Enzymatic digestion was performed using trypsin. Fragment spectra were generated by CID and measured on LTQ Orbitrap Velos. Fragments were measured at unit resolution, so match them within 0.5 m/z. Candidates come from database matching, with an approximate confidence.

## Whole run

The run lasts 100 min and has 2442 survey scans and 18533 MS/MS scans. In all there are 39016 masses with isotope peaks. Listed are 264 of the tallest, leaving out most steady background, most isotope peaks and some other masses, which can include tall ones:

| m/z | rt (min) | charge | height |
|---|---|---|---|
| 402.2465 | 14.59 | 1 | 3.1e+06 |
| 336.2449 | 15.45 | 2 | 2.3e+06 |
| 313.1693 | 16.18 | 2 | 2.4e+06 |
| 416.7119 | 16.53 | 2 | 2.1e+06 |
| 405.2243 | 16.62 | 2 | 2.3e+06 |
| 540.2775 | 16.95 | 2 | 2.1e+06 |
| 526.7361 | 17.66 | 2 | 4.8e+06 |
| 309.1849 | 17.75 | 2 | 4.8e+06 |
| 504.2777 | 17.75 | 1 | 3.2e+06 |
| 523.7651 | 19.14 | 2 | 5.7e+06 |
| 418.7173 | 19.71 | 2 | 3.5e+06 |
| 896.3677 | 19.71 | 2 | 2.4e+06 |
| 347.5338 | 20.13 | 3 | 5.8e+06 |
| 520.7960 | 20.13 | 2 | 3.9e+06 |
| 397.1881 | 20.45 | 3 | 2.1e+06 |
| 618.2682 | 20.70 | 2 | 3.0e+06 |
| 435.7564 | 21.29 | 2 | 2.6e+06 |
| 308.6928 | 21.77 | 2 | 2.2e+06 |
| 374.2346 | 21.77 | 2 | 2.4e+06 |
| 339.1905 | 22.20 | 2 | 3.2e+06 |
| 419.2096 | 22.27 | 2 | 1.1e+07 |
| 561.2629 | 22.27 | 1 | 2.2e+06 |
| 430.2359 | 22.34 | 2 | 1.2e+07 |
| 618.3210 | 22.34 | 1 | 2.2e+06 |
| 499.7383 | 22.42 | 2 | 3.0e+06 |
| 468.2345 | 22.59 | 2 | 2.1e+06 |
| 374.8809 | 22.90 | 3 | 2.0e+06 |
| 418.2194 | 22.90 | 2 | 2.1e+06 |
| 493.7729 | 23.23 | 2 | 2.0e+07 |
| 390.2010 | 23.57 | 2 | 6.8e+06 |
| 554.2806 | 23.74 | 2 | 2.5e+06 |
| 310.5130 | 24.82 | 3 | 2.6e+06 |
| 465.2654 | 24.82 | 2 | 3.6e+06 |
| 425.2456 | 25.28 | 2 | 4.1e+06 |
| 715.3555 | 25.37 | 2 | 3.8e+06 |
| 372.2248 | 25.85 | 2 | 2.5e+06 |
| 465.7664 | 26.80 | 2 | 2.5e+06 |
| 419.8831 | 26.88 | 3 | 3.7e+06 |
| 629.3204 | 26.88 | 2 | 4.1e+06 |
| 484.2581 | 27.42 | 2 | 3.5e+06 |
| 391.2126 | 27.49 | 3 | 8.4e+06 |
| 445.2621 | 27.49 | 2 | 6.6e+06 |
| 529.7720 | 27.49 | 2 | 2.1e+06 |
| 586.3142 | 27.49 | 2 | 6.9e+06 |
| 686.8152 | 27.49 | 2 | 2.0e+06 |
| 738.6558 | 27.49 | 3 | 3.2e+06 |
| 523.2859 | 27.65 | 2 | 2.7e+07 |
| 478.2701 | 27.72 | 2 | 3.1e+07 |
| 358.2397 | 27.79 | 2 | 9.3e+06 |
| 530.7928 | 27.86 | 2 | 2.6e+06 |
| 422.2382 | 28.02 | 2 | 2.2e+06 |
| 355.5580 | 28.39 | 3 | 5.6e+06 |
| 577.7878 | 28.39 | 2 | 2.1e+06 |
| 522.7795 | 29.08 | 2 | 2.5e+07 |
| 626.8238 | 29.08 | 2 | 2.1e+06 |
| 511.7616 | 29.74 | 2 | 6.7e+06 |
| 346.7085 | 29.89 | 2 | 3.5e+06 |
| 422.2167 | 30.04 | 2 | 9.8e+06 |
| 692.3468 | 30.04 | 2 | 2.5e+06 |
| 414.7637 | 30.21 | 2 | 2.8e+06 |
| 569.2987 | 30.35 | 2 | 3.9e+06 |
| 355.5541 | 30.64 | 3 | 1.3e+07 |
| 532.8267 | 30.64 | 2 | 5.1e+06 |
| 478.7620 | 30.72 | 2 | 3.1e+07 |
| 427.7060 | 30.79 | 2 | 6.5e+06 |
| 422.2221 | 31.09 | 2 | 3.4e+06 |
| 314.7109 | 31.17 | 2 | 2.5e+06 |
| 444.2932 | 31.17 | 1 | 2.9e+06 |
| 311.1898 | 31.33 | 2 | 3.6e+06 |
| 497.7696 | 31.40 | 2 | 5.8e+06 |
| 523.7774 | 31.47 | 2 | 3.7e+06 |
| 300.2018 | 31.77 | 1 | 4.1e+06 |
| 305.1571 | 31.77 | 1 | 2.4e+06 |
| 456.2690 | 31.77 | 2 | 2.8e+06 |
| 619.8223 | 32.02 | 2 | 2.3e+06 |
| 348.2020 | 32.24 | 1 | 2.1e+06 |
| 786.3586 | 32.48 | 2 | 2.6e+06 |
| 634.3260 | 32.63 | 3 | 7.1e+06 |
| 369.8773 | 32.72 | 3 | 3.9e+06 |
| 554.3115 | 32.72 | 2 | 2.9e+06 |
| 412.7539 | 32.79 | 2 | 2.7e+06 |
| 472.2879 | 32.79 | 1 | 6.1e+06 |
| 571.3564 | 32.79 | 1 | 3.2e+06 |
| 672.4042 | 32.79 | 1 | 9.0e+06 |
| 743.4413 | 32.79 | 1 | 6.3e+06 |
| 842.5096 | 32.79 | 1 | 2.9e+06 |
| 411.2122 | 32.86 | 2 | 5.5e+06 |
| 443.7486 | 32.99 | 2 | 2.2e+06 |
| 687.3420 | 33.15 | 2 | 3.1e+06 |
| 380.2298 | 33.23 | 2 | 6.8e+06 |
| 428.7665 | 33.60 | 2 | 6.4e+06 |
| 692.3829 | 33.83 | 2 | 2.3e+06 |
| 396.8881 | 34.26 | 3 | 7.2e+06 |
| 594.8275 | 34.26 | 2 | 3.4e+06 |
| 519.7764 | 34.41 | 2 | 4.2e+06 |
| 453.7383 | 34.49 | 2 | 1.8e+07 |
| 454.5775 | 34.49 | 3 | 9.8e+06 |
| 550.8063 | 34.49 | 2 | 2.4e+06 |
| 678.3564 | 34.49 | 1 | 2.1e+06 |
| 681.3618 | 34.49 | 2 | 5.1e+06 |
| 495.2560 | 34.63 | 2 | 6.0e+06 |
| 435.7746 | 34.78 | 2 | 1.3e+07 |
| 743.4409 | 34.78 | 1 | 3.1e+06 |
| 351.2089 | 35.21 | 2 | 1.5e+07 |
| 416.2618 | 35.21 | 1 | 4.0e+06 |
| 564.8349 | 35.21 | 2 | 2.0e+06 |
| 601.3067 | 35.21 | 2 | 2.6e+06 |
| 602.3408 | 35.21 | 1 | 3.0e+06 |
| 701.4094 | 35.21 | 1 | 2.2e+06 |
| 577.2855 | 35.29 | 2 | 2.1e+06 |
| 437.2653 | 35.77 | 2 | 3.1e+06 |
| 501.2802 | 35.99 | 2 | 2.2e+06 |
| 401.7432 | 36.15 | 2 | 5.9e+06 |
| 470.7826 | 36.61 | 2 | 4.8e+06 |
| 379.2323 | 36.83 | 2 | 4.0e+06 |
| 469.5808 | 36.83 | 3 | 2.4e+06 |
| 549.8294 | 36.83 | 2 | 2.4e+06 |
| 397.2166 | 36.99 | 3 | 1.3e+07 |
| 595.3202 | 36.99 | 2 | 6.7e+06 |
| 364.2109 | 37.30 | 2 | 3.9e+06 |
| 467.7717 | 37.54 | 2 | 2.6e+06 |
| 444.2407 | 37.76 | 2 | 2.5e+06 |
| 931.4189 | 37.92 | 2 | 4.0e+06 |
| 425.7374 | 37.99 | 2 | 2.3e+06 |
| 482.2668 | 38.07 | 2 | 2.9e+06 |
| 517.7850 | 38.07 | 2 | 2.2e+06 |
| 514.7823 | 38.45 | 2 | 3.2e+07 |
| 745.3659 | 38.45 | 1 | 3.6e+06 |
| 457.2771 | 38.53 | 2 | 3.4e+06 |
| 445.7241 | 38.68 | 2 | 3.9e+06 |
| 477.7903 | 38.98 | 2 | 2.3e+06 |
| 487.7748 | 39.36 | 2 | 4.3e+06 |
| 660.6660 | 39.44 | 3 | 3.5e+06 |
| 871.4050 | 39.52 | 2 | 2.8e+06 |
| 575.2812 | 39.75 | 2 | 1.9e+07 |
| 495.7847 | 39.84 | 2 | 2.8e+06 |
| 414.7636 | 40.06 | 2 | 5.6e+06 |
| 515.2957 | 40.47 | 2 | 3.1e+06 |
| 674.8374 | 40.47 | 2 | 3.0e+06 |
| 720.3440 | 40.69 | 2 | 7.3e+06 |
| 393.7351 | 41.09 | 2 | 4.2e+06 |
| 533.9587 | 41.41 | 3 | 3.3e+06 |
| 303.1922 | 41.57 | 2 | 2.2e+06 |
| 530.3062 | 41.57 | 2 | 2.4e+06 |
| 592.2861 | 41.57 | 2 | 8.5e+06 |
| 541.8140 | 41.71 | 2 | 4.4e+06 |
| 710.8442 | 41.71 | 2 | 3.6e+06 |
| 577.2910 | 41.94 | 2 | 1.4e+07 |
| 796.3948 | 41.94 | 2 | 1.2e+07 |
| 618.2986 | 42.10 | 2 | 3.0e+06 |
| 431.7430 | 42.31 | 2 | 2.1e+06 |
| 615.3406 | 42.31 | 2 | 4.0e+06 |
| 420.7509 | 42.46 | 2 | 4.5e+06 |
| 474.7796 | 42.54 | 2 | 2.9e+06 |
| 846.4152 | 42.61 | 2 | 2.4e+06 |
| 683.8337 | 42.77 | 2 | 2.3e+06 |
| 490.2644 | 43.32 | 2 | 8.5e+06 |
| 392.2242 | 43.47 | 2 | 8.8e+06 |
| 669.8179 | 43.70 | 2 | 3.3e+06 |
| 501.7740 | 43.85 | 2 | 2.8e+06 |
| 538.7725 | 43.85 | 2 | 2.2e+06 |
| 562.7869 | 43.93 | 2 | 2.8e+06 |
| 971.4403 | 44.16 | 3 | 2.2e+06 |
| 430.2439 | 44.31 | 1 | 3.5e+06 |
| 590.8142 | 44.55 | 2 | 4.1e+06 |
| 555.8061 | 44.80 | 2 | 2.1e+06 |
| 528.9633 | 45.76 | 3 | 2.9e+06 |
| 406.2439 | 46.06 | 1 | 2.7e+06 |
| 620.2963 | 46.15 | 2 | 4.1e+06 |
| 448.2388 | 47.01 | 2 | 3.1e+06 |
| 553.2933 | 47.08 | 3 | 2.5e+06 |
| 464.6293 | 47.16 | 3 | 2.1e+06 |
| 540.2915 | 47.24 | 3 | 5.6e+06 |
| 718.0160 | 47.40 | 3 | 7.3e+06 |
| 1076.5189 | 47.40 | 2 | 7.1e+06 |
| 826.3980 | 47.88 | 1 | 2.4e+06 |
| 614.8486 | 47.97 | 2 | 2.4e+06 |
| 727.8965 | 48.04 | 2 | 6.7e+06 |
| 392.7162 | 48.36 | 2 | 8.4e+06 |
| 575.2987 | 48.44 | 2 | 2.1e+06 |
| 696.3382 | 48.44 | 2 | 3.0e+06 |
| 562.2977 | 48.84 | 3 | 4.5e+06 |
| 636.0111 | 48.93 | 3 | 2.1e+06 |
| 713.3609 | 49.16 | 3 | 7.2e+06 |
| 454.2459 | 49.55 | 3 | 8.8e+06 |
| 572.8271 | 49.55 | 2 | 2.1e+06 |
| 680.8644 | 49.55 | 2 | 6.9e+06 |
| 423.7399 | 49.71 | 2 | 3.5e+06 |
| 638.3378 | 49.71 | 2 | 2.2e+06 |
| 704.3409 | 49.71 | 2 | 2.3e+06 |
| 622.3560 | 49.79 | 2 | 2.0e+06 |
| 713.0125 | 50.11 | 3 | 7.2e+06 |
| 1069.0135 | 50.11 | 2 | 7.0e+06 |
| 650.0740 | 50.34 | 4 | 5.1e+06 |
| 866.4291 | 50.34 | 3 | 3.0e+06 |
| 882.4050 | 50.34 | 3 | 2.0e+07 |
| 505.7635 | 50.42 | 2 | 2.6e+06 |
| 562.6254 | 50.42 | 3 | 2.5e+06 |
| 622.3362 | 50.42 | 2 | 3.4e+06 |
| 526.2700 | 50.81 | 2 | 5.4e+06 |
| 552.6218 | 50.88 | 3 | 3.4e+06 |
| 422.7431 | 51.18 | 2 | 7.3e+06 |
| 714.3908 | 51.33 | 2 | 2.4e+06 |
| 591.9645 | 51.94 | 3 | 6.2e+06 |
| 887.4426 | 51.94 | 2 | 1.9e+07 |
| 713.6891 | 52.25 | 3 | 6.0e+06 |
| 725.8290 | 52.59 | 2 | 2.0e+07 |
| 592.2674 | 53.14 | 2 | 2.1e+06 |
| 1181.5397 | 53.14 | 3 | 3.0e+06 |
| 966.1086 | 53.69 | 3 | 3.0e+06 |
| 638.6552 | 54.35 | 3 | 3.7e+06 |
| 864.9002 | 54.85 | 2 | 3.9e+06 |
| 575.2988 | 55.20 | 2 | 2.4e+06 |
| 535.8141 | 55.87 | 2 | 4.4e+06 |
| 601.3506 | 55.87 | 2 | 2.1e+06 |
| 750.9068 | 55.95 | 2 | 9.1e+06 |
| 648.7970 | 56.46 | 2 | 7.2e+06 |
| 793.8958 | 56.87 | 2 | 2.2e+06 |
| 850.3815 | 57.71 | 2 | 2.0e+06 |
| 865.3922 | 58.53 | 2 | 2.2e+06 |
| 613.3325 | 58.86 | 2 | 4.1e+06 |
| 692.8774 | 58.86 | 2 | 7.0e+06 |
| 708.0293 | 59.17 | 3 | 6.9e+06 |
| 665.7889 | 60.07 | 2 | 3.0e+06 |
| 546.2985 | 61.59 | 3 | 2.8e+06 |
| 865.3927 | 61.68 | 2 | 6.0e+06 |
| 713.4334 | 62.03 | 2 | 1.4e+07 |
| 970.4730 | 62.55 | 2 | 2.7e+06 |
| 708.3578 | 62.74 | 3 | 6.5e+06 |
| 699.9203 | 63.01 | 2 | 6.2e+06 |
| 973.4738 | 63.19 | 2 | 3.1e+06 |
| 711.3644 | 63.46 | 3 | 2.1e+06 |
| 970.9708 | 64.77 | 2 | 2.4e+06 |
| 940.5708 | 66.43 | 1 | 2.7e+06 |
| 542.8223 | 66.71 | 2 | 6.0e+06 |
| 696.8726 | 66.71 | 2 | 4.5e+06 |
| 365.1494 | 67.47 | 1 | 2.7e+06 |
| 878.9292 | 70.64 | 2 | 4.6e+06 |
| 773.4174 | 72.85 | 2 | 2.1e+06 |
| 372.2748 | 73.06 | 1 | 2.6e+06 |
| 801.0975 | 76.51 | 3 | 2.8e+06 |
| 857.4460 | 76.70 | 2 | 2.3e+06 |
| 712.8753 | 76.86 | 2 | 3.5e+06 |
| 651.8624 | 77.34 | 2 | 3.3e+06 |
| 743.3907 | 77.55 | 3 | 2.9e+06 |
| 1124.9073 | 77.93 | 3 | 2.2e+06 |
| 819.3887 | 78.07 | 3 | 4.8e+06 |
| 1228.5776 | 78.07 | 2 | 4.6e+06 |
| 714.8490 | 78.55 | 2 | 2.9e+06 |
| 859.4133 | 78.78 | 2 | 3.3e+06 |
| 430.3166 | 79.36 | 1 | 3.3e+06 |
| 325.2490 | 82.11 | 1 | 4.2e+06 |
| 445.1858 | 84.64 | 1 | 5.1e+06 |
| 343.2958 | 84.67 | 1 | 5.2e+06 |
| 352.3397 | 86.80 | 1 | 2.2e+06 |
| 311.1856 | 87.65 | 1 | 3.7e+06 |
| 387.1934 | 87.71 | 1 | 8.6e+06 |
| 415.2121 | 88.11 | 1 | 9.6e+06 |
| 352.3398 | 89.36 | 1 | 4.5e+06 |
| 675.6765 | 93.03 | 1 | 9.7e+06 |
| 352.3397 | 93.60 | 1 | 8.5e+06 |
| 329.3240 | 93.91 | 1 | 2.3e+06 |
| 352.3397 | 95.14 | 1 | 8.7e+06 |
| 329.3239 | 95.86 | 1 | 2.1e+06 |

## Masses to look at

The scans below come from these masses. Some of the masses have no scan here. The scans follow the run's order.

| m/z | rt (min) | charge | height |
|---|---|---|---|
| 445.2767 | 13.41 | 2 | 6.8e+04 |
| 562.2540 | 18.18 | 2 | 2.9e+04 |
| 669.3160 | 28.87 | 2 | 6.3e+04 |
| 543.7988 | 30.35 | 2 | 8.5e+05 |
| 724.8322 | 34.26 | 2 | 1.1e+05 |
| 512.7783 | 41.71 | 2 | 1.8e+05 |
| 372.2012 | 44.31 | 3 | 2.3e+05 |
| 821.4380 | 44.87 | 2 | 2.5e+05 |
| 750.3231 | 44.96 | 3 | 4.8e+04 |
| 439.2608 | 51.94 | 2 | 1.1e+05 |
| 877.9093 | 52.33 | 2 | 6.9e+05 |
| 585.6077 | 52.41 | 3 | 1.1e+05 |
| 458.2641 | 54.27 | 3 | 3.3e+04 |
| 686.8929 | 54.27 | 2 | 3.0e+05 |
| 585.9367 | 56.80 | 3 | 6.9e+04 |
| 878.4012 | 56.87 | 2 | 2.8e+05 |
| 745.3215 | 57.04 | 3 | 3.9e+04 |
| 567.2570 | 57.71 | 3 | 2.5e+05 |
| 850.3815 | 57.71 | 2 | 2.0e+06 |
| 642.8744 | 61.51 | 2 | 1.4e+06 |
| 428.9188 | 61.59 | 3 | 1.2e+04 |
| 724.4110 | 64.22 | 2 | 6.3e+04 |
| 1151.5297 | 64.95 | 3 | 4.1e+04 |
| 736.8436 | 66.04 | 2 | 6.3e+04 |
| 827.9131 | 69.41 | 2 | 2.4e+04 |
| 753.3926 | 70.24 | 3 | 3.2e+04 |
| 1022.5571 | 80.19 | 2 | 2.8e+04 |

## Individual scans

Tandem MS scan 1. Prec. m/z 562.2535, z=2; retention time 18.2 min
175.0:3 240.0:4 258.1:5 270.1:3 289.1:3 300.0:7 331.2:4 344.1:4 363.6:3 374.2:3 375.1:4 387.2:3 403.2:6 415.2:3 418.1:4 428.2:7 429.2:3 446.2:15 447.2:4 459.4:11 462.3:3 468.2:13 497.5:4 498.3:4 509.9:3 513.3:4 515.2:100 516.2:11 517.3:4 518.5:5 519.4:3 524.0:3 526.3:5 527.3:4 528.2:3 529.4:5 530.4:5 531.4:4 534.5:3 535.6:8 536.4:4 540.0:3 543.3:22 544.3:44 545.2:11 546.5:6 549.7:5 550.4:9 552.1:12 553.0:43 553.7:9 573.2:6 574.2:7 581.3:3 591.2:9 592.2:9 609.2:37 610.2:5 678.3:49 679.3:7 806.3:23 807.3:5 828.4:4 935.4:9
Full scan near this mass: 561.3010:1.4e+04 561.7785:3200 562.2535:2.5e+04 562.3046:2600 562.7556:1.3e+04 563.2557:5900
Proposed sequence: STEQYPENR
ID confidence: secure, 99%
Assignments: y1 (175.0), y2 (289.1), y4 (515.2), y4++ (258.1), y5 (678.3), y6 (806.3), y7 (935.4), y7++ (468.2), b4 (446.2), b5 (609.2), y4-NH3 (498.3), y7-H2O++ (459.4), b3-H2O (300.0), b4-H2O (428.2), b5-H2O (591.2), b5-NH3 (592.2), prec-H2O++ (553.0), b4 isotope (447.2), y4 isotope (516.2), b5 isotope (610.2), y5 isotope (679.3)

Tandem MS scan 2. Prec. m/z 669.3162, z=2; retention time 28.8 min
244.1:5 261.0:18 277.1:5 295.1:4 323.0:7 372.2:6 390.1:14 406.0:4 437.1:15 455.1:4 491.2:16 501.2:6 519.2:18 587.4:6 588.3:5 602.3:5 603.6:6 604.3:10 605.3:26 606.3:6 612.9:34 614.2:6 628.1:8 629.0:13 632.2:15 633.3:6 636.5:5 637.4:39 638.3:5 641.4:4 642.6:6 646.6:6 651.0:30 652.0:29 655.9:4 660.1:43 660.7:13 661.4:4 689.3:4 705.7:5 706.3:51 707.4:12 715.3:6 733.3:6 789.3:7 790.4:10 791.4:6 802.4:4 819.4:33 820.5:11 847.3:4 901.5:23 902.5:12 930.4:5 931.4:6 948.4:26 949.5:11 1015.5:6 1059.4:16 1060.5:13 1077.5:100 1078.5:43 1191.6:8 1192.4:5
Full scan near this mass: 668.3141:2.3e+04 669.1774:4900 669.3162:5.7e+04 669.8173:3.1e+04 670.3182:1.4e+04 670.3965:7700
Proposed sequence: LM[Oxidation]EELTNTENK
ID confidence: secure, 99%
Assignments: y4 (491.2), y5 (605.3), y6 (706.3), y7 (819.4), y9 (1077.5), y10++ (612.9), b4 (519.2), b5 (632.2), b6 (733.3), b7 (847.3), b10 (1191.6), y6-NH3 (689.3), y7-NH3 (802.4), b4-H2O (501.2), b6-H2O (715.3), y2 or b2 (261.0), y3 or b3 (390.1), y8 or b8 (948.4), b9-H2O or y9-H2O (1059.4), prec-H2O++ (660.1), y5 isotope (606.3), b5 isotope (633.3), y6 isotope (707.4), y7 isotope (820.5), y9 isotope (1078.5), b10 isotope (1192.4)

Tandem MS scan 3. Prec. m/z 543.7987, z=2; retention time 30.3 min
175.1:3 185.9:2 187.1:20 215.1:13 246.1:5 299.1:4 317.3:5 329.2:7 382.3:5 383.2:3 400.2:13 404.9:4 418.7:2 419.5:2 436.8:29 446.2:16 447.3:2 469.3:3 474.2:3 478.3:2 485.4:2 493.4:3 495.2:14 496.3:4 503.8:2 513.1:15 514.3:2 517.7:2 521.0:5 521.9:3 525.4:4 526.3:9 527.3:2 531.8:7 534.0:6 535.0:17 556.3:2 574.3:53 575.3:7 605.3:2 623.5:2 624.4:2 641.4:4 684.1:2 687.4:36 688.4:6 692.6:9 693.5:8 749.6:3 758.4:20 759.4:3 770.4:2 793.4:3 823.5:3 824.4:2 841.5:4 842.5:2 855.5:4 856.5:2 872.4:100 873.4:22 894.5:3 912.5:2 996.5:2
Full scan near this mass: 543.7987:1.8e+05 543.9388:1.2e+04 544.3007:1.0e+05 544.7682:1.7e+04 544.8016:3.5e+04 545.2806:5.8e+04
Proposed sequence: TINAIQEAAR
ID confidence: secure, 99%
Assignments: y1 (175.1), y2 (246.1), y3 (317.3), y4 (446.2), y5 (574.3), y6 (687.4), y7 (758.4), y8 (872.4), y8++ (436.8), y9++ (493.4), b2 (215.1), b3 (329.2), b4 (400.2), b6 (641.4), b7 (770.4), b8 (841.5), b9 (912.5), y3-H2O (299.1), y5-H2O (556.3), y8-NH3 (855.5), b4-H2O (382.3), b5-H2O (495.2), b8-H2O (823.5), b9-H2O (894.5), a2 (187.1), prec-H2O++ (535.0), y4 isotope (447.3), y5 isotope (575.3), y6 isotope (688.4), y7 isotope (759.4), b8 isotope (842.5), y8-NH3 isotope (856.5), y8 isotope (873.4)

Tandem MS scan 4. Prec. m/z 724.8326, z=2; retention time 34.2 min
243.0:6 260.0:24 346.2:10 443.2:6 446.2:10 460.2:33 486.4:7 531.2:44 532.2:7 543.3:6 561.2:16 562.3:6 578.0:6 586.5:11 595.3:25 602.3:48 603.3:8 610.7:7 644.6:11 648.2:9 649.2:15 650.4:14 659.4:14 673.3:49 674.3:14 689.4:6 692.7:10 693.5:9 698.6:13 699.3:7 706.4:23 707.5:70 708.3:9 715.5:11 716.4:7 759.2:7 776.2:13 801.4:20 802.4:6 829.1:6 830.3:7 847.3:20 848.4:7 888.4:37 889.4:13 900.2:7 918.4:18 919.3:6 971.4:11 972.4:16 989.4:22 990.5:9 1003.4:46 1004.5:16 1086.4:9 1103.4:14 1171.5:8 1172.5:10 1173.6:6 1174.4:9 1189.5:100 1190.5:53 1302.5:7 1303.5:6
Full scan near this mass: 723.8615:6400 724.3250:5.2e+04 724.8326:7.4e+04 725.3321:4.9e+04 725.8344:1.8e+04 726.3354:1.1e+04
Proposed sequence: MQWDSQAAANAQK
ID confidence: secure, 99%
Assignments: y3 (346.2), y4 (460.2), y5 (531.2), y6 (602.3), y7 (673.3), y8 (801.4), y9 (888.4), y10 (1003.4), y11 (1189.5), y11++ (595.3), y12++ (659.4), b2 (260.0), b3 (446.2), b4 (561.2), b5 (648.2), b6 (776.2), b7 (847.3), b8 (918.4), b9 (989.4), b10 (1103.4), b11 (1174.4), b12 (1302.5), y4-NH3 (443.2), y11-H2O (1171.5), y11-NH3 (1172.5), b2-NH3 (243.0), b4-H2O (543.3), b6-NH3 (759.2), b7-NH3 (830.3), b8-H2O (900.2), b9-H2O (971.4), b9-NH3 (972.4), b10-NH3 (1086.4), y5 isotope (532.2), b4 isotope (562.3), y6 isotope (603.3), y7 isotope (674.3), y8 isotope (802.4), b7 isotope (848.4), y9 isotope (889.4), b8 isotope (919.3), b9 isotope (990.5), y10 isotope (1004.5), y11-NH3 isotope (1173.6), y11 isotope (1190.5), b12 isotope (1303.5)

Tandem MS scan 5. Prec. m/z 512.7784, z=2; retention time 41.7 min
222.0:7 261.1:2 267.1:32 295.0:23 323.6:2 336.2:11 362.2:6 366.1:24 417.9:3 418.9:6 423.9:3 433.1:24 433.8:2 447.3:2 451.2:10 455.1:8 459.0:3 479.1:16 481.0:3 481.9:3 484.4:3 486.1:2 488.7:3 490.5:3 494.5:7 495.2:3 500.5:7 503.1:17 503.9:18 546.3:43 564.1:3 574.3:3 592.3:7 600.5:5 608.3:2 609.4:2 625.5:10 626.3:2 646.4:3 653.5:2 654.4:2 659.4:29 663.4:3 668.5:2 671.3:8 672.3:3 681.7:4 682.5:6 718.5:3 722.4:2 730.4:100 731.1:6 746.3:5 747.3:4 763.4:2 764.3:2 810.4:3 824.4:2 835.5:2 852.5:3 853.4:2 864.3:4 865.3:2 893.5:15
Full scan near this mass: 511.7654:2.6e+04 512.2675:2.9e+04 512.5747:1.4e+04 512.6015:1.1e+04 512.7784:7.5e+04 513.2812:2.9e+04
Proposed sequence: M[Oxidation]FAIATINK
ID confidence: probable, 90%
Assignments: y2 (261.1), y5 (546.3), y6 (659.4), y7 (730.4), b2 (295.0), b3 (366.1), b4 (479.1), b7 (764.3), b7-H2O (746.3), a2 (267.1), a4 (451.2), prec-H2O++ (503.9)

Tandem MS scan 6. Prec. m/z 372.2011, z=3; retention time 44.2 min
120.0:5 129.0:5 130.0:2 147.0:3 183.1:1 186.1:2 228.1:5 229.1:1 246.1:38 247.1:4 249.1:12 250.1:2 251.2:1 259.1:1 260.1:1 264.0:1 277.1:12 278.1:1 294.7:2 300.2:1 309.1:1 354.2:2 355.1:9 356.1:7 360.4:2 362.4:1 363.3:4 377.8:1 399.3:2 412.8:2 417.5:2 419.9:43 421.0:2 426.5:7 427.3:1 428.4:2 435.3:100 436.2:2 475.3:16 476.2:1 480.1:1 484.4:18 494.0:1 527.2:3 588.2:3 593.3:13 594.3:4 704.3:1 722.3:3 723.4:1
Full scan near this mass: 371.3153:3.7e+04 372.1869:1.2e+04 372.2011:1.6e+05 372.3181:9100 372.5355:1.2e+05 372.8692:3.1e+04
Proposed sequence: FELHINDVK
ID confidence: secure, 99%
Assignments: y1 (147.0), y2 (246.1), y5 (588.2), y5++ (294.7), y6++ (363.3), y7++ (419.9), y8++ (484.4), b2 (277.1), b4 (527.2), b7++ (435.3), y1-H2O (129.0), y2-H2O (228.1), y6-NH3++ (355.1), a2 (249.1), y4 or y8-H2O++ (475.3)

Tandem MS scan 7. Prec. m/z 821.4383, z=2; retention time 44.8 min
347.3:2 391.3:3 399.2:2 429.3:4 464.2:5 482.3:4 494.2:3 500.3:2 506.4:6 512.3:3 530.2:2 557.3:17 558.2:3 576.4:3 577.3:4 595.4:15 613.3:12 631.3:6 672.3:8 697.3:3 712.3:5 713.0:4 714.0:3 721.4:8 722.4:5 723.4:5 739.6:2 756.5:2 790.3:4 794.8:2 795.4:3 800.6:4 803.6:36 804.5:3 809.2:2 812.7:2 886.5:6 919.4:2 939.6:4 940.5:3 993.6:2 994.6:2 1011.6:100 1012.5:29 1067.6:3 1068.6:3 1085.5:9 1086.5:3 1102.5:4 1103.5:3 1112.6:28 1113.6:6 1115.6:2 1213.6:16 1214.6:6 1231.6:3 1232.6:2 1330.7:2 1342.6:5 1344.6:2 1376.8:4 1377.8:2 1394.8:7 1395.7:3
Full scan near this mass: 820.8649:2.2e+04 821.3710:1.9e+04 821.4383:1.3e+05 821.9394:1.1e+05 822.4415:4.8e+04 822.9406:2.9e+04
Proposed sequence: LSVETTPNQDPLVTK
ID confidence: secure, 99%
Assignments: y3 (347.3), y5 (557.3), y6 (672.3), y7 (800.6), y9 (1011.6), y9++ (506.4), y10 (1112.6), y11 (1213.6), y12 (1342.6), y13++ (721.4), b4 (429.3), b6 (631.3), b10 (1085.5), b13 (1394.8), y9-H2O (993.6), b5-H2O (512.3), b6-H2O (613.3), b10-H2O (1067.6), b10-NH3 (1068.6), b13-H2O (1376.8), y5 isotope (558.2), y9 isotope (1012.5), b10 isotope (1086.5), y10 isotope (1113.6), y11 isotope (1214.6), b13 isotope (1395.7)

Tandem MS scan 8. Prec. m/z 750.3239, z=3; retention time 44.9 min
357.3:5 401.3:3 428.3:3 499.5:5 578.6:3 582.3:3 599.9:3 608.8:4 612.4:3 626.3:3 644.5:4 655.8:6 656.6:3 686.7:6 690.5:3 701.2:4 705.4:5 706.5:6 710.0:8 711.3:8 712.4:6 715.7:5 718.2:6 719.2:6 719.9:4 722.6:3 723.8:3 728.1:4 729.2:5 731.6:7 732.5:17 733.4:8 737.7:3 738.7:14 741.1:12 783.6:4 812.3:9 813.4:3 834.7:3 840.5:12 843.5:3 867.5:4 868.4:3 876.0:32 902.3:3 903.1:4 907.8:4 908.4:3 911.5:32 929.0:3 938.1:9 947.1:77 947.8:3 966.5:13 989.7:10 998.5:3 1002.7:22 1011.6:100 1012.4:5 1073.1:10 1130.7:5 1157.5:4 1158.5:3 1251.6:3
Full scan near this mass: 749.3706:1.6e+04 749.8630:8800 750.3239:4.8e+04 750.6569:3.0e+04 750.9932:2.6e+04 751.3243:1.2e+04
Proposed sequence: NLEAAANGEHDEWTEM[Oxidation]YPR
ID confidence: secure, 99%
Assignments: y4 (582.3), y5 (711.3), y6 (812.3), y7 (998.5), y10++ (690.5), y13++ (840.5), y14++ (876.0), y15++ (911.5), y16++ (947.1), y17++ (1011.6), b3 (357.3), b4 (428.3), b8 (741.1), b12 (1251.6), b16++ (907.8), b17++ (989.7), y16-H2O++ (938.1), y17-H2O++ (1002.7), y6 isotope (813.4)

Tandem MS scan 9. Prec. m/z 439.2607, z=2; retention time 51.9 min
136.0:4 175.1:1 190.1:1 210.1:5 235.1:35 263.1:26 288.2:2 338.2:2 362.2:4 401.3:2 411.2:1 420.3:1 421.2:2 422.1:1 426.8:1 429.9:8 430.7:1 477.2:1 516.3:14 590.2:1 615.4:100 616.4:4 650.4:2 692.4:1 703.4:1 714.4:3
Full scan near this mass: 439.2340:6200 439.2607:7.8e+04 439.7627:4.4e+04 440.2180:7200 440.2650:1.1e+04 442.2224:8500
Proposed sequence: YVVDLLR
ID confidence: secure, 98%
Assignments: y1 (175.1), y2 (288.2), y3 (401.3), y4 (516.3), y5 (615.4), y6 (714.4), b2 (263.1), b3 (362.2), b4 (477.2), b6 (703.4), a2 (235.1), y5 isotope (616.4)

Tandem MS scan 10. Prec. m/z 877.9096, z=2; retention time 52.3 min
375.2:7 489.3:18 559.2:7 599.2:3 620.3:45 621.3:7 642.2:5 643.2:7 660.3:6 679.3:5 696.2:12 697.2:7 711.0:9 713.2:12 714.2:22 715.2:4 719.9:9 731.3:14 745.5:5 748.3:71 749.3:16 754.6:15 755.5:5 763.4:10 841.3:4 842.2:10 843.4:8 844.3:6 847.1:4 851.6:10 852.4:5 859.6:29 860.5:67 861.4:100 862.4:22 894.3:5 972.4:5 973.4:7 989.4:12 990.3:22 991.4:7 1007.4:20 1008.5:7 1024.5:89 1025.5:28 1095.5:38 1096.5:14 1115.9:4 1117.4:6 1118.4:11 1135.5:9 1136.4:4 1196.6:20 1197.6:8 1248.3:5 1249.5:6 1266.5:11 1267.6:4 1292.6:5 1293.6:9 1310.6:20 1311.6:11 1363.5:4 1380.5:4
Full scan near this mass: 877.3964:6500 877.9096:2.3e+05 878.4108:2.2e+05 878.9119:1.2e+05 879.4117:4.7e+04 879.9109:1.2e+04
Proposed sequence: DNSQNTAYLQMNSLR
ID confidence: secure, 99%
Assignments: y3 (375.2), y4 (489.3), y5 (620.3), y6 (748.3), y7 (861.4), y8 (1024.5), y9 (1095.5), y10 (1196.6), y11 (1310.6), y12++ (719.9), y13++ (763.4), b5 (559.2), b6 (660.3), b7 (731.3), b8 (894.3), b9 (1007.4), b10 (1135.5), b11 (1266.5), b12 (1380.5), y11-H2O (1292.6), y11-NH3 (1293.6), y12-H2O++ (711.0), y13-H2O++ (754.6), b6-H2O (642.2), b6-NH3 (643.2), b7-H2O (713.2), b7-NH3 (714.2), b9-H2O (989.4), b9-NH3 (990.3), b10-H2O (1117.4), b10-NH3 (1118.4), b11-NH3 (1249.5), b12-NH3 (1363.5), y5 isotope (621.3), b7-NH3 isotope (715.2), y6 isotope (749.3), y7 isotope (862.4), b9-NH3 isotope (991.4), b9 isotope (1008.5), y8 isotope (1025.5), y9 isotope (1096.5), b10 isotope (1136.4), y10 isotope (1197.6), b11 isotope (1267.6), y11 isotope (1311.6)

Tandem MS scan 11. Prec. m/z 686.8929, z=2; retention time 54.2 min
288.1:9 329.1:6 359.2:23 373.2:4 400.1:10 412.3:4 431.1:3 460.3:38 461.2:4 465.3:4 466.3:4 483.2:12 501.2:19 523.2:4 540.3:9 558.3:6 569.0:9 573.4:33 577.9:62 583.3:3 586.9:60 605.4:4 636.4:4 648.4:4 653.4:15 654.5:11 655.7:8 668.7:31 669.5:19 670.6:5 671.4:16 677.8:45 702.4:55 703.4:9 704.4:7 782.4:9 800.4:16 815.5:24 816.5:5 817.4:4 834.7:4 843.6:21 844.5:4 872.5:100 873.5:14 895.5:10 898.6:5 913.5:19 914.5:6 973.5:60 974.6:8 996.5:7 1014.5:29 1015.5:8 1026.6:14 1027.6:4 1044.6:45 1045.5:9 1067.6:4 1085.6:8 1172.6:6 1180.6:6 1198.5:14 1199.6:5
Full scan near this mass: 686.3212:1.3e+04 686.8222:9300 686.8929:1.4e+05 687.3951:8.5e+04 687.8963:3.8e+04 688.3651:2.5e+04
Proposed sequence: SLQATGLEITAIR
ID confidence: secure, 99%
Assignments: y2 (288.1), y3 (359.2), y4 (460.3), y5 (573.4), y6 (702.4), y7 (815.5), y8 (872.5), y9 (973.5), y10 (1044.6), y11 (1172.6), y11++ (586.9), b3 (329.1), b4 (400.1), b5 (501.2), b6 (558.3), b7 (671.4), b8 (800.4), b9 (913.5), b10 (1014.5), b11 (1085.6), b12 (1198.5), y10-H2O (1026.6), y11-H2O++ (577.9), b5-H2O (483.2), b6-H2O (540.3), b7-H2O (653.4), b8-H2O (782.4), b9-H2O (895.5), b10-H2O (996.5), b11-H2O (1067.6), b12-H2O (1180.6), prec-H2O++ (677.8), y4 isotope (461.2), y6 isotope (703.4), y7 isotope (816.5), y8 isotope (873.5), b9 isotope (914.5), y9 isotope (974.6), b10 isotope (1015.5), y10 isotope (1045.5), b12 isotope (1199.6)

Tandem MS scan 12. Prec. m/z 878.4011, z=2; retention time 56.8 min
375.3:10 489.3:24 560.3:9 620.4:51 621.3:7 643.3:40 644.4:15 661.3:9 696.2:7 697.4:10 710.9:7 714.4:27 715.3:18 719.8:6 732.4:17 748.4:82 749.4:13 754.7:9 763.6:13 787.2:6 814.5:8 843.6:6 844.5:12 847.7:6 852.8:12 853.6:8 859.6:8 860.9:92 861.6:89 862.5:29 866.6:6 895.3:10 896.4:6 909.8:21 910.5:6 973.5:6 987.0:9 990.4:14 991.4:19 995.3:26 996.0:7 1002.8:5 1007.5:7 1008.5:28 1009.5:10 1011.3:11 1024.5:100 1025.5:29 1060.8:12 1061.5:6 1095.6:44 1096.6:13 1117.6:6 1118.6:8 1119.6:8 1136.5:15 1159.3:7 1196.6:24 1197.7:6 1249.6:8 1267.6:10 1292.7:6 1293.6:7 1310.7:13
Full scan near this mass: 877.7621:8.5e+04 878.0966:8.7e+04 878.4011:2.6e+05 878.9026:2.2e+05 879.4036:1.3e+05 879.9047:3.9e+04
Compared with scan 10, this peptide measures about 0.98 Da heavier. Recurring here: scan 10's y5, y6, y7, y8, y9, y10, y11 and y13++.
Proposed sequence: DN[Deamidated]SQNTAYLQMNSLR
ID confidence: probable, 85%
Alternative assignments: DDSQNTAYLQMNSLR - outside chance, 5%; DNSQ[Deamidated]NTAYLQMNSLR - outside chance, 5%
Assignments under the best match: y3 (375.3), y4 (489.3), y5 (620.4), y6 (748.4), y7 (861.6), y8 (1024.5), y9 (1095.6), y10 (1196.6), y11 (1310.7), y13++ (763.6), b5 (560.3), b6 (661.3), b7 (732.4), b8 (895.3), b9 (1008.5), b10 (1136.5), b11 (1267.6), y7-H2O (843.6), y7-NH3 (844.5), y8-NH3 (1007.5), y11-H2O (1292.7), y11-NH3 (1293.6), y12-H2O++ (710.9), b6-H2O (643.3), b7-H2O (714.4), b9-H2O (990.4), b9-NH3 (991.4), b10-H2O (1118.6), b11-H2O (1249.6), y5 isotope (621.3), b6-H2O isotope (644.4), y6 isotope (749.4), y7 isotope (862.5), b8 isotope (896.4), b9 isotope (1009.5), y8 isotope (1025.5), y9 isotope (1096.6), y10 isotope (1197.7)

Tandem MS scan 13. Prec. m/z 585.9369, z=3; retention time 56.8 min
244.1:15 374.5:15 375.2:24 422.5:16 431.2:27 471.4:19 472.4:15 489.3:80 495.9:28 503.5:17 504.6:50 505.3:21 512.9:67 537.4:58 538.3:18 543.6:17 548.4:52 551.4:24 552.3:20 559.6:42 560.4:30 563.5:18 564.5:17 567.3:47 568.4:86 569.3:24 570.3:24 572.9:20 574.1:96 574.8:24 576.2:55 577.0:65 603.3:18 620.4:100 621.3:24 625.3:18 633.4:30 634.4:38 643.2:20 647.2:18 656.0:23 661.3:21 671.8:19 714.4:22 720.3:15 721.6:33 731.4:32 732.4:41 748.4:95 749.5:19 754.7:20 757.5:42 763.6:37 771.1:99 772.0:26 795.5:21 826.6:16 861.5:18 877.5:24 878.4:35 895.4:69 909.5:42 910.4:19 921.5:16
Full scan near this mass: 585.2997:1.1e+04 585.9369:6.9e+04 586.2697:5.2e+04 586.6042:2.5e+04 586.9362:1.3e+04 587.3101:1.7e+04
Proposed sequence: DNSQN[Deamidated]TAYLQMNSLR
ID confidence: uncertain, 40%
Alternative assignments: DN[Deamidated]SQNTAYLQMNSLR - outside chance, 25%; DNSQ[Deamidated]NTAYLQMNSLR - outside chance, 20%
The peaks do not settle the modification site.
Assignments under the best match: y3 (375.2), y4 (489.3), y5 (620.4), y6 (748.4), y7 (861.5), y7++ (431.2), y8++ (512.9), y9++ (548.4), b6 (661.3), b7 (732.4), b8 (895.4), b11++ (634.4), y5-NH3 (603.3), b9-H2O++ (495.9), b11-H2O++ (625.3), y5 isotope (621.3), y6 isotope (749.5)

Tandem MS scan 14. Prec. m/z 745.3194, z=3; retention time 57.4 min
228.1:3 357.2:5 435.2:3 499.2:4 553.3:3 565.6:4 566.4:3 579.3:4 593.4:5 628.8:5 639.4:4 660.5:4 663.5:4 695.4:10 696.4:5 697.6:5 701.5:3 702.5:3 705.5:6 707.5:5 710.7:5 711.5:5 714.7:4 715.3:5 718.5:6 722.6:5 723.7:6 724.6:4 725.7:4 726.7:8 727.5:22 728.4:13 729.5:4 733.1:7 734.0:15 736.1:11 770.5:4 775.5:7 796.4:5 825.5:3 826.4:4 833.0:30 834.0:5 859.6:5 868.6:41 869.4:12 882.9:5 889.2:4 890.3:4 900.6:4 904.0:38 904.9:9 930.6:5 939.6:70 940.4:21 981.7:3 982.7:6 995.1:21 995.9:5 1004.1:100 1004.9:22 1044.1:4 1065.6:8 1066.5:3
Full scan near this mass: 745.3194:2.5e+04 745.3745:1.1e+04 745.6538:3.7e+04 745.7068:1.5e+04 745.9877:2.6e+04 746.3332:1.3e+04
Relative to scan 8, this peptide measures about 15.01 Da lighter. The peaks in common include scan 8's b3. Moved by the same mass, divided by the ion's charge: that scan's b16++ to 900.6, y13++ to 833.0, y14++ to 868.6, y15++ to 904.0, y16++ to 939.6.
Proposed sequence: NLEAAAN[Deamidated]GEHDEWTEMYPR
ID confidence: probable, 90%
Assignments: y3 (435.2), y5 (695.4), y6 (796.4), y12++ (775.5), y13++ (833.0), y14++ (868.6), y15++ (904.0), y16++ (939.6), y17++ (1004.1), b3 (357.2), b5 (499.2), b14++ (770.5), b16++ (900.6), y17-H2O++ (995.1), y5 isotope (696.4)

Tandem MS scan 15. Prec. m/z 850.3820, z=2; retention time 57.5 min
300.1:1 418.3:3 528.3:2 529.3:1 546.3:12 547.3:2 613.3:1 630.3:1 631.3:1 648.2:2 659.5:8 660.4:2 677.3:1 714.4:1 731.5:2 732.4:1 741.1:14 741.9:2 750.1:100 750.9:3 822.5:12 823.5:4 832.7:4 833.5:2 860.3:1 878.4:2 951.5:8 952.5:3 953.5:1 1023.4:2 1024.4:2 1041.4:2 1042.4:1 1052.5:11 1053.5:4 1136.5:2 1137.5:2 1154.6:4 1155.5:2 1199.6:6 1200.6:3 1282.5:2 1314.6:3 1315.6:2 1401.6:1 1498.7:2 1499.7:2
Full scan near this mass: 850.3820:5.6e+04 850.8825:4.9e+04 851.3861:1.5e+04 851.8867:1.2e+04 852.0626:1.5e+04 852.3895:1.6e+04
Proposed sequence: SNPSDFTEYIQQDR
ID confidence: secure, 99%
Assignments: y3 (418.3), y4 (546.3), y5 (659.5), y6 (822.5), y7 (951.5), y8 (1052.5), y9 (1199.6), y10 (1314.6), y12 (1498.7), y12++ (750.1), b6 (648.2), b8 (878.4), b10 (1154.6), y12-H2O++ (741.1), b10-H2O (1136.5), y4 isotope (547.3), y5 isotope (660.4), y6 isotope (823.5), y7 isotope (952.5), y8 isotope (1053.5), b10 isotope (1155.5), y9 isotope (1200.6), y10 isotope (1315.6), y12 isotope (1499.7)

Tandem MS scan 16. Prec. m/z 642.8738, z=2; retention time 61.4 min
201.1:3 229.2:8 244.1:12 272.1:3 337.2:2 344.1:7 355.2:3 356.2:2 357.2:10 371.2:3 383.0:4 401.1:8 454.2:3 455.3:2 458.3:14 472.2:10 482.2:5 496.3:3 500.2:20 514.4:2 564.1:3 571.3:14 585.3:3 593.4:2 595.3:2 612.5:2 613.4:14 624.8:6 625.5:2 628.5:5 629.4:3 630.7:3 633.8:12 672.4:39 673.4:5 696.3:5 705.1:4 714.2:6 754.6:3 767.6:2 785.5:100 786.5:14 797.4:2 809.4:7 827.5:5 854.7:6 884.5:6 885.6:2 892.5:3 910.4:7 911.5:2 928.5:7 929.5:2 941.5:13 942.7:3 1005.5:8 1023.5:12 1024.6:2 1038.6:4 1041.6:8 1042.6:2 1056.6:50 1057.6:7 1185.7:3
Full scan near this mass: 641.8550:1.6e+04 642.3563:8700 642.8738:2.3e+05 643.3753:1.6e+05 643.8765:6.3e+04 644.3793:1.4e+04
Proposed sequence: DIDGVLTITLPK
ID confidence: secure, 99%
Assignments: y2 (244.1), y3 (357.2), y4 (458.3), y5 (571.3), y6 (672.4), y7 (785.5), y8 (884.5), y9 (941.5), y10 (1056.6), b2 (229.2), b3 (344.1), b4 (401.1), b5 (500.2), b6 (613.4), b7 (714.2), b8 (827.5), b9 (928.5), b10 (1041.6), y10-H2O (1038.6), b4-H2O (383.0), b5-H2O (482.2), b6-H2O (595.3), b7-H2O (696.3), b8-H2O (809.4), b9-H2O (910.4), b10-H2O (1023.5), a2 (201.1), a5 (472.2), prec-H2O++ (633.8), y6 isotope (673.4), y7 isotope (786.5), y8 isotope (885.6), b9-H2O isotope (911.5), b9 isotope (929.5), y9 isotope (942.7), b10-H2O isotope (1024.6), b10 isotope (1042.6), y10 isotope (1057.6)

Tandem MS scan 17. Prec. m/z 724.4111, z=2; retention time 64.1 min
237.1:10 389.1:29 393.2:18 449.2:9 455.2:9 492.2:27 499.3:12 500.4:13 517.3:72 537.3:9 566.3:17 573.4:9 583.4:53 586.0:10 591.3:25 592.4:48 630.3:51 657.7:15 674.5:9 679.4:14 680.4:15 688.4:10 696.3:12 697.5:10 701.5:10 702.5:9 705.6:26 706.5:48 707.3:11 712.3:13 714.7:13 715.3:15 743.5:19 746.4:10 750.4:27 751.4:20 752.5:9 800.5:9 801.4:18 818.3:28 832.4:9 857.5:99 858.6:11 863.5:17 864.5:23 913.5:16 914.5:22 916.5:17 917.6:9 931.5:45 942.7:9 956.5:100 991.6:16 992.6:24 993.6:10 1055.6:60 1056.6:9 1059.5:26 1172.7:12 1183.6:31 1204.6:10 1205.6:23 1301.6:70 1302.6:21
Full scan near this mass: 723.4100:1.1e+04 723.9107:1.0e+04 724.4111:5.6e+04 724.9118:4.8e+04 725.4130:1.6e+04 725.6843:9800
Proposed sequence: TYQVVNLLQLEK
ID confidence: secure, 99%
Assignments: y3 (389.1), y4 (517.3), y5 (630.3), y6 (743.5), y7 (857.5), y8 (956.5), y9 (1055.6), y10 (1183.6), y10++ (592.4), b3 (393.2), b4 (492.2), b5 (591.3), b7 (818.3), b8 (931.5), b9 (1059.5), b10 (1172.7), b11 (1301.6), y4-H2O (499.3), y10-H2O++ (583.4), b6-NH3 (688.4), b7-H2O (800.5), b7-NH3 (801.4), b8-H2O (913.5), b8-NH3 (914.5), a2 (237.1), prec-H2O++ (715.3), y7 isotope (858.6), y9 isotope (1056.6), b11 isotope (1302.6)

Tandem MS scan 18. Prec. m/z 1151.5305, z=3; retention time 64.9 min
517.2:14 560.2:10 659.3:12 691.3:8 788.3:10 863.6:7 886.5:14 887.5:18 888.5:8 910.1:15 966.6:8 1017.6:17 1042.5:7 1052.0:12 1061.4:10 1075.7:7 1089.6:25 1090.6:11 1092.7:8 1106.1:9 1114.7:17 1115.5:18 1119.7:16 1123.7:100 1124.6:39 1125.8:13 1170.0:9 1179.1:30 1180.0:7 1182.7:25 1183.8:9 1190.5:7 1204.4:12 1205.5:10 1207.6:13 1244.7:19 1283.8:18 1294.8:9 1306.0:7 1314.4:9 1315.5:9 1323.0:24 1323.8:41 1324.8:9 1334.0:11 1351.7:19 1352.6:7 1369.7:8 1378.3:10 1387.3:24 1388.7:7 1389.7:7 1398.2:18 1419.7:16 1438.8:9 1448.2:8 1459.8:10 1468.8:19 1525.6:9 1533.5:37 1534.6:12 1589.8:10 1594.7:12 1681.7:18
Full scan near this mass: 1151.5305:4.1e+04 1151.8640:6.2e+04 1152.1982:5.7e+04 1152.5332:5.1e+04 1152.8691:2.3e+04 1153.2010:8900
Proposed sequence: [Gln->pyro-Glu]-QYEIYKGTLQPDNTHSNEFDSDVEVGDLQK
ID confidence: secure, 99%
Assignments: y5 (560.2), y6 (659.3), y7 (788.3), y8 (887.5), y10 (1089.6), y12 (1351.7), y14 (1594.7), y15 (1681.7), y16++ (910.1), y18++ (1017.6), y20++ (1123.7), y23++ (1294.8), y23+++ (863.6), y24++ (1323.0), y25++ (1387.3), y26++ (1468.8), y27++ (1525.6), b4 (517.2), b10 (1207.6), b12 (1419.7), b15++ (886.5), b20++ (1182.7), b22++ (1283.8), b27++ (1533.5), y25-H2O++ (1378.3), b9-H2O (1061.4), b10-NH3 (1190.5), b18-H2O++ (1042.5), b24-H2O++ (1388.7), y20-H2O++ or y29+++ (1114.7), b28++ or y28++ (1589.8), y8 isotope (888.5), y10 isotope (1090.6), y12 isotope (1352.6)

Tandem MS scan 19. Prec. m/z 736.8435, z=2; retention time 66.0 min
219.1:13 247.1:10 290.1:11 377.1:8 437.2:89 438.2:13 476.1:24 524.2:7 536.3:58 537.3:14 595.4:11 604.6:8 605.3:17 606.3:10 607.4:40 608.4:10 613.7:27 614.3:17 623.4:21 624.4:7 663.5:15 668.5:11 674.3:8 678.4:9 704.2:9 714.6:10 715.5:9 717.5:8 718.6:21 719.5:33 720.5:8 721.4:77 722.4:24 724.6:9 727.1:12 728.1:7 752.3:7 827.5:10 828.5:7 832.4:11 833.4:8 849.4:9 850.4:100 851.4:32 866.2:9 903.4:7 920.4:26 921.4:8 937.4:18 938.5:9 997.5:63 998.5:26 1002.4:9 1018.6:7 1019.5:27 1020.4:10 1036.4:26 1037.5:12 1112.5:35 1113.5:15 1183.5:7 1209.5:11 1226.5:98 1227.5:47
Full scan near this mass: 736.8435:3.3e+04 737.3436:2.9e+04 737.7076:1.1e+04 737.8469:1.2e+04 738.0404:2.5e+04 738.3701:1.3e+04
Proposed sequence: FVNDFENAVFDR
ID confidence: secure, 99%
Assignments: y2 (290.1), y3 (437.2), y4 (536.3), y5 (607.4), y6 (721.4), y7 (850.4), y8 (997.5), y9 (1112.5), y10 (1226.5), y10++ (613.7), y11++ (663.5), b2 (247.1), b4 (476.1), b5 (623.4), b6 (752.3), b8 (937.4), b9 (1036.4), b10 (1183.5), y7-H2O (832.4), y10-NH3 (1209.5), b5-H2O (605.3), b8-NH3 (920.4), b9-H2O (1018.6), b9-NH3 (1019.5), a2 (219.1), a5 (595.4), y3 isotope (438.2), y4 isotope (537.3), y5 isotope (608.4), b5 isotope (624.4), y6 isotope (722.4), y7 isotope (851.4), b8-NH3 isotope (921.4), b8 isotope (938.5), y8 isotope (998.5), b9-NH3 isotope (1020.4), b9 isotope (1037.5), y9 isotope (1113.5), y10 isotope (1227.5)

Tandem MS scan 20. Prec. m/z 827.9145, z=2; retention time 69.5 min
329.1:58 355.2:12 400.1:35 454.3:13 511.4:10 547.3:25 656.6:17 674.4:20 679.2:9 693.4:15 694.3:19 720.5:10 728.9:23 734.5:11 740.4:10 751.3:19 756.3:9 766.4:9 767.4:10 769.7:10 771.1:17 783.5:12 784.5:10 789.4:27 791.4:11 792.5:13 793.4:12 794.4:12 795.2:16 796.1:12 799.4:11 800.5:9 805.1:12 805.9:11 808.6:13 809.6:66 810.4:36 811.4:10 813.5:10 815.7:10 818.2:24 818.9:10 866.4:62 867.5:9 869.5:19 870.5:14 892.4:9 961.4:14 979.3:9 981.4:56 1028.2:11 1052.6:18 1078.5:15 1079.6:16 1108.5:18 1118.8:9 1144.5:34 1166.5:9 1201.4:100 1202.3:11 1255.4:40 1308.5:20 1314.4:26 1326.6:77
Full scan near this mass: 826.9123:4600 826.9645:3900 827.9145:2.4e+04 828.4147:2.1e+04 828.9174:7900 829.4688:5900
Proposed sequence: VVAALGYDN[Deamidated]GFFAPGR
ID confidence: secure, 99%
Assignments: y3 (329.1), y4 (400.1), y5 (547.3), y6 (694.3), y7 (751.3), y8 (866.4), y9 (981.4), y10 (1144.5), y11 (1201.4), y12 (1314.4), y13++ (693.4), y14++ (728.9), b5 (454.3), b6 (511.4), b7 (674.4), b8 (789.4), b10 (961.4), b11 (1108.5), b13 (1326.6), b13-H2O (1308.5), y8 isotope (867.5), y11 isotope (1202.3)

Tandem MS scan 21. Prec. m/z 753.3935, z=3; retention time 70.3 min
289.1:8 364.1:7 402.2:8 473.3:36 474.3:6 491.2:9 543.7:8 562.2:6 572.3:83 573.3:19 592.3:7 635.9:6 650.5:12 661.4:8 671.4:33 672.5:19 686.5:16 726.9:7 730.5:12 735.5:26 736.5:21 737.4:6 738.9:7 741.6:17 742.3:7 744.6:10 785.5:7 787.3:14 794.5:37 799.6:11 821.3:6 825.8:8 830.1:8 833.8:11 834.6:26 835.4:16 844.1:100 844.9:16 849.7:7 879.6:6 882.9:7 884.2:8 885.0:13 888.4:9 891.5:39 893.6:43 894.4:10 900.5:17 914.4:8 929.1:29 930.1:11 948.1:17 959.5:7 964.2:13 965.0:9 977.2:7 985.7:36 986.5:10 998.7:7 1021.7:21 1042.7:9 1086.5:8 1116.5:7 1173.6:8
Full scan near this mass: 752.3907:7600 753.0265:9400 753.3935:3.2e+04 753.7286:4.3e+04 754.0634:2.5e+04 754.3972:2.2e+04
Proposed sequence: SEFIDPAKLDLDDQVVAINR
ID confidence: secure, 99%
Assignments: y2 (289.1), y3 (402.2), y4 (473.3), y5 (572.3), y6 (671.4), y7 (799.6), y8 (914.4), y15++ (833.8), y16++ (891.5), y17++ (948.1), y18++ (1021.7), b3 (364.1), b5 (592.3), b8 (888.4), b10 (1116.5), b13++ (730.5), b14++ (794.5), b15++ (844.1), b16++ (893.6), b17++ (929.1), b18++ (985.7), b19++ (1042.7), b7-H2O (742.3), a6 (661.4), y4 isotope (474.3), y5 isotope (573.3), y6 isotope (672.5)

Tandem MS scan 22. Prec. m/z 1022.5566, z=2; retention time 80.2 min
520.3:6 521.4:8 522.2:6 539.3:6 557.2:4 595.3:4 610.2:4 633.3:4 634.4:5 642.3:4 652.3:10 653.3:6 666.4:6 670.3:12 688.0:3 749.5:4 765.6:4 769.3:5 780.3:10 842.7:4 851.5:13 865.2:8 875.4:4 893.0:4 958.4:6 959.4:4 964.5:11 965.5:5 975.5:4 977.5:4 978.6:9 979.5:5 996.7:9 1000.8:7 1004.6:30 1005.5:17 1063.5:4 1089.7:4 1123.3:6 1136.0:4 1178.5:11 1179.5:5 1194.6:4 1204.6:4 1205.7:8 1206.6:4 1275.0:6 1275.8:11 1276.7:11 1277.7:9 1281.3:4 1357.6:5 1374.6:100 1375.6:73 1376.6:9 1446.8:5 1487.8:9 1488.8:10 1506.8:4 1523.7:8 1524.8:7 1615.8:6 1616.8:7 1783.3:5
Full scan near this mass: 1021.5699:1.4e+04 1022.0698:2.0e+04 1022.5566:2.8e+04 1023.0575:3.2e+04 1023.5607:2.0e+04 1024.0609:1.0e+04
Proposed sequence: EILN[Deamidated]QAVADLTQ[Deamidated]LIMITR
ID confidence: uncertain, 50%
Alternative assignments: WEKILLQHSGSYKLWR - outside chance, 15%; EILNQ[Deamidated]AVADLTQ[Deamidated]LIMITR - outside chance, 10%
Assignments under the best match: y4 (520.3), y5 (633.3), y7 (875.4), y9 (1089.7), y10 (1204.6), y11 (1275.8), y12 (1374.6), y12++ (688.0), b6 (670.3), b7 (769.3), b6-H2O (652.3), b14-H2O (1506.8), a6 (642.3), y11 isotope (1276.7), y12 isotope (1375.6)

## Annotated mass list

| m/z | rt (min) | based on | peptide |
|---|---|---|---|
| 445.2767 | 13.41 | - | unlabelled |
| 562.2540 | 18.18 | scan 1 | STEQYPENR |
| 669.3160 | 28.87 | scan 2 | LM[Oxidation]EELTNTENK |
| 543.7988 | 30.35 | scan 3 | TINAIQEAAR |
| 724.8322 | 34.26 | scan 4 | MQWDSQAAANAQK |
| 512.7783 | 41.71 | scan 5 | M[Oxidation]FAIATINK |
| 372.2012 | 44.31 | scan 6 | FELHINDVK |
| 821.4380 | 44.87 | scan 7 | LSVETTPNQDPLVTK |
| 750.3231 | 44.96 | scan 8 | NLEAAANGEHDEWTEM[Oxidation]YPR |
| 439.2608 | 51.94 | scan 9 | YVVDLLR |
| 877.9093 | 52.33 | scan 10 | DNSQNTAYLQMNSLR |
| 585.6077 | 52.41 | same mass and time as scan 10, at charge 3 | DNSQNTAYLQMNSLR |
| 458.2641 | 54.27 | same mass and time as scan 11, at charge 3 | SLQATGLEITAIR |
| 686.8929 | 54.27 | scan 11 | SLQATGLEITAIR |
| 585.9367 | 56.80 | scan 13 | DNSQN[Deamidated]TAYLQMNSLR (site uncertain) |
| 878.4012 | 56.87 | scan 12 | DN[Deamidated]SQNTAYLQMNSLR (modification uncertain) |
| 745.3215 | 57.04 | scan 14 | NLEAAAN[Deamidated]GEHDEWTEMYPR |
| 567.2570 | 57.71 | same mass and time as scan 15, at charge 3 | SNPSDFTEYIQQDR |
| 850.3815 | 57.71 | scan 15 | SNPSDFTEYIQQDR |
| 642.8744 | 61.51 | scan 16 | DIDGVLTITLPK |
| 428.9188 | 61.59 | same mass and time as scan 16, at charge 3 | DIDGVLTITLPK |
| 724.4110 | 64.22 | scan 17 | TYQVVNLLQLEK |
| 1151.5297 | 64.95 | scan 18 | [Gln->pyro-Glu]-QYEIYKGTLQPDNTHSNEFDSDVEVGDLQK |
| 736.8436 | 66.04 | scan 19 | FVNDFENAVFDR |
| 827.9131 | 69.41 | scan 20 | VVAALGYDN[Deamidated]GFFAPGR |
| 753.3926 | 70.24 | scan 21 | SEFIDPAKLDLDDQVVAINR |
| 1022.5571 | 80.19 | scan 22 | EILN[Deamidated]QAVADLTQ[Deamidated]LIMITR (uncertain) |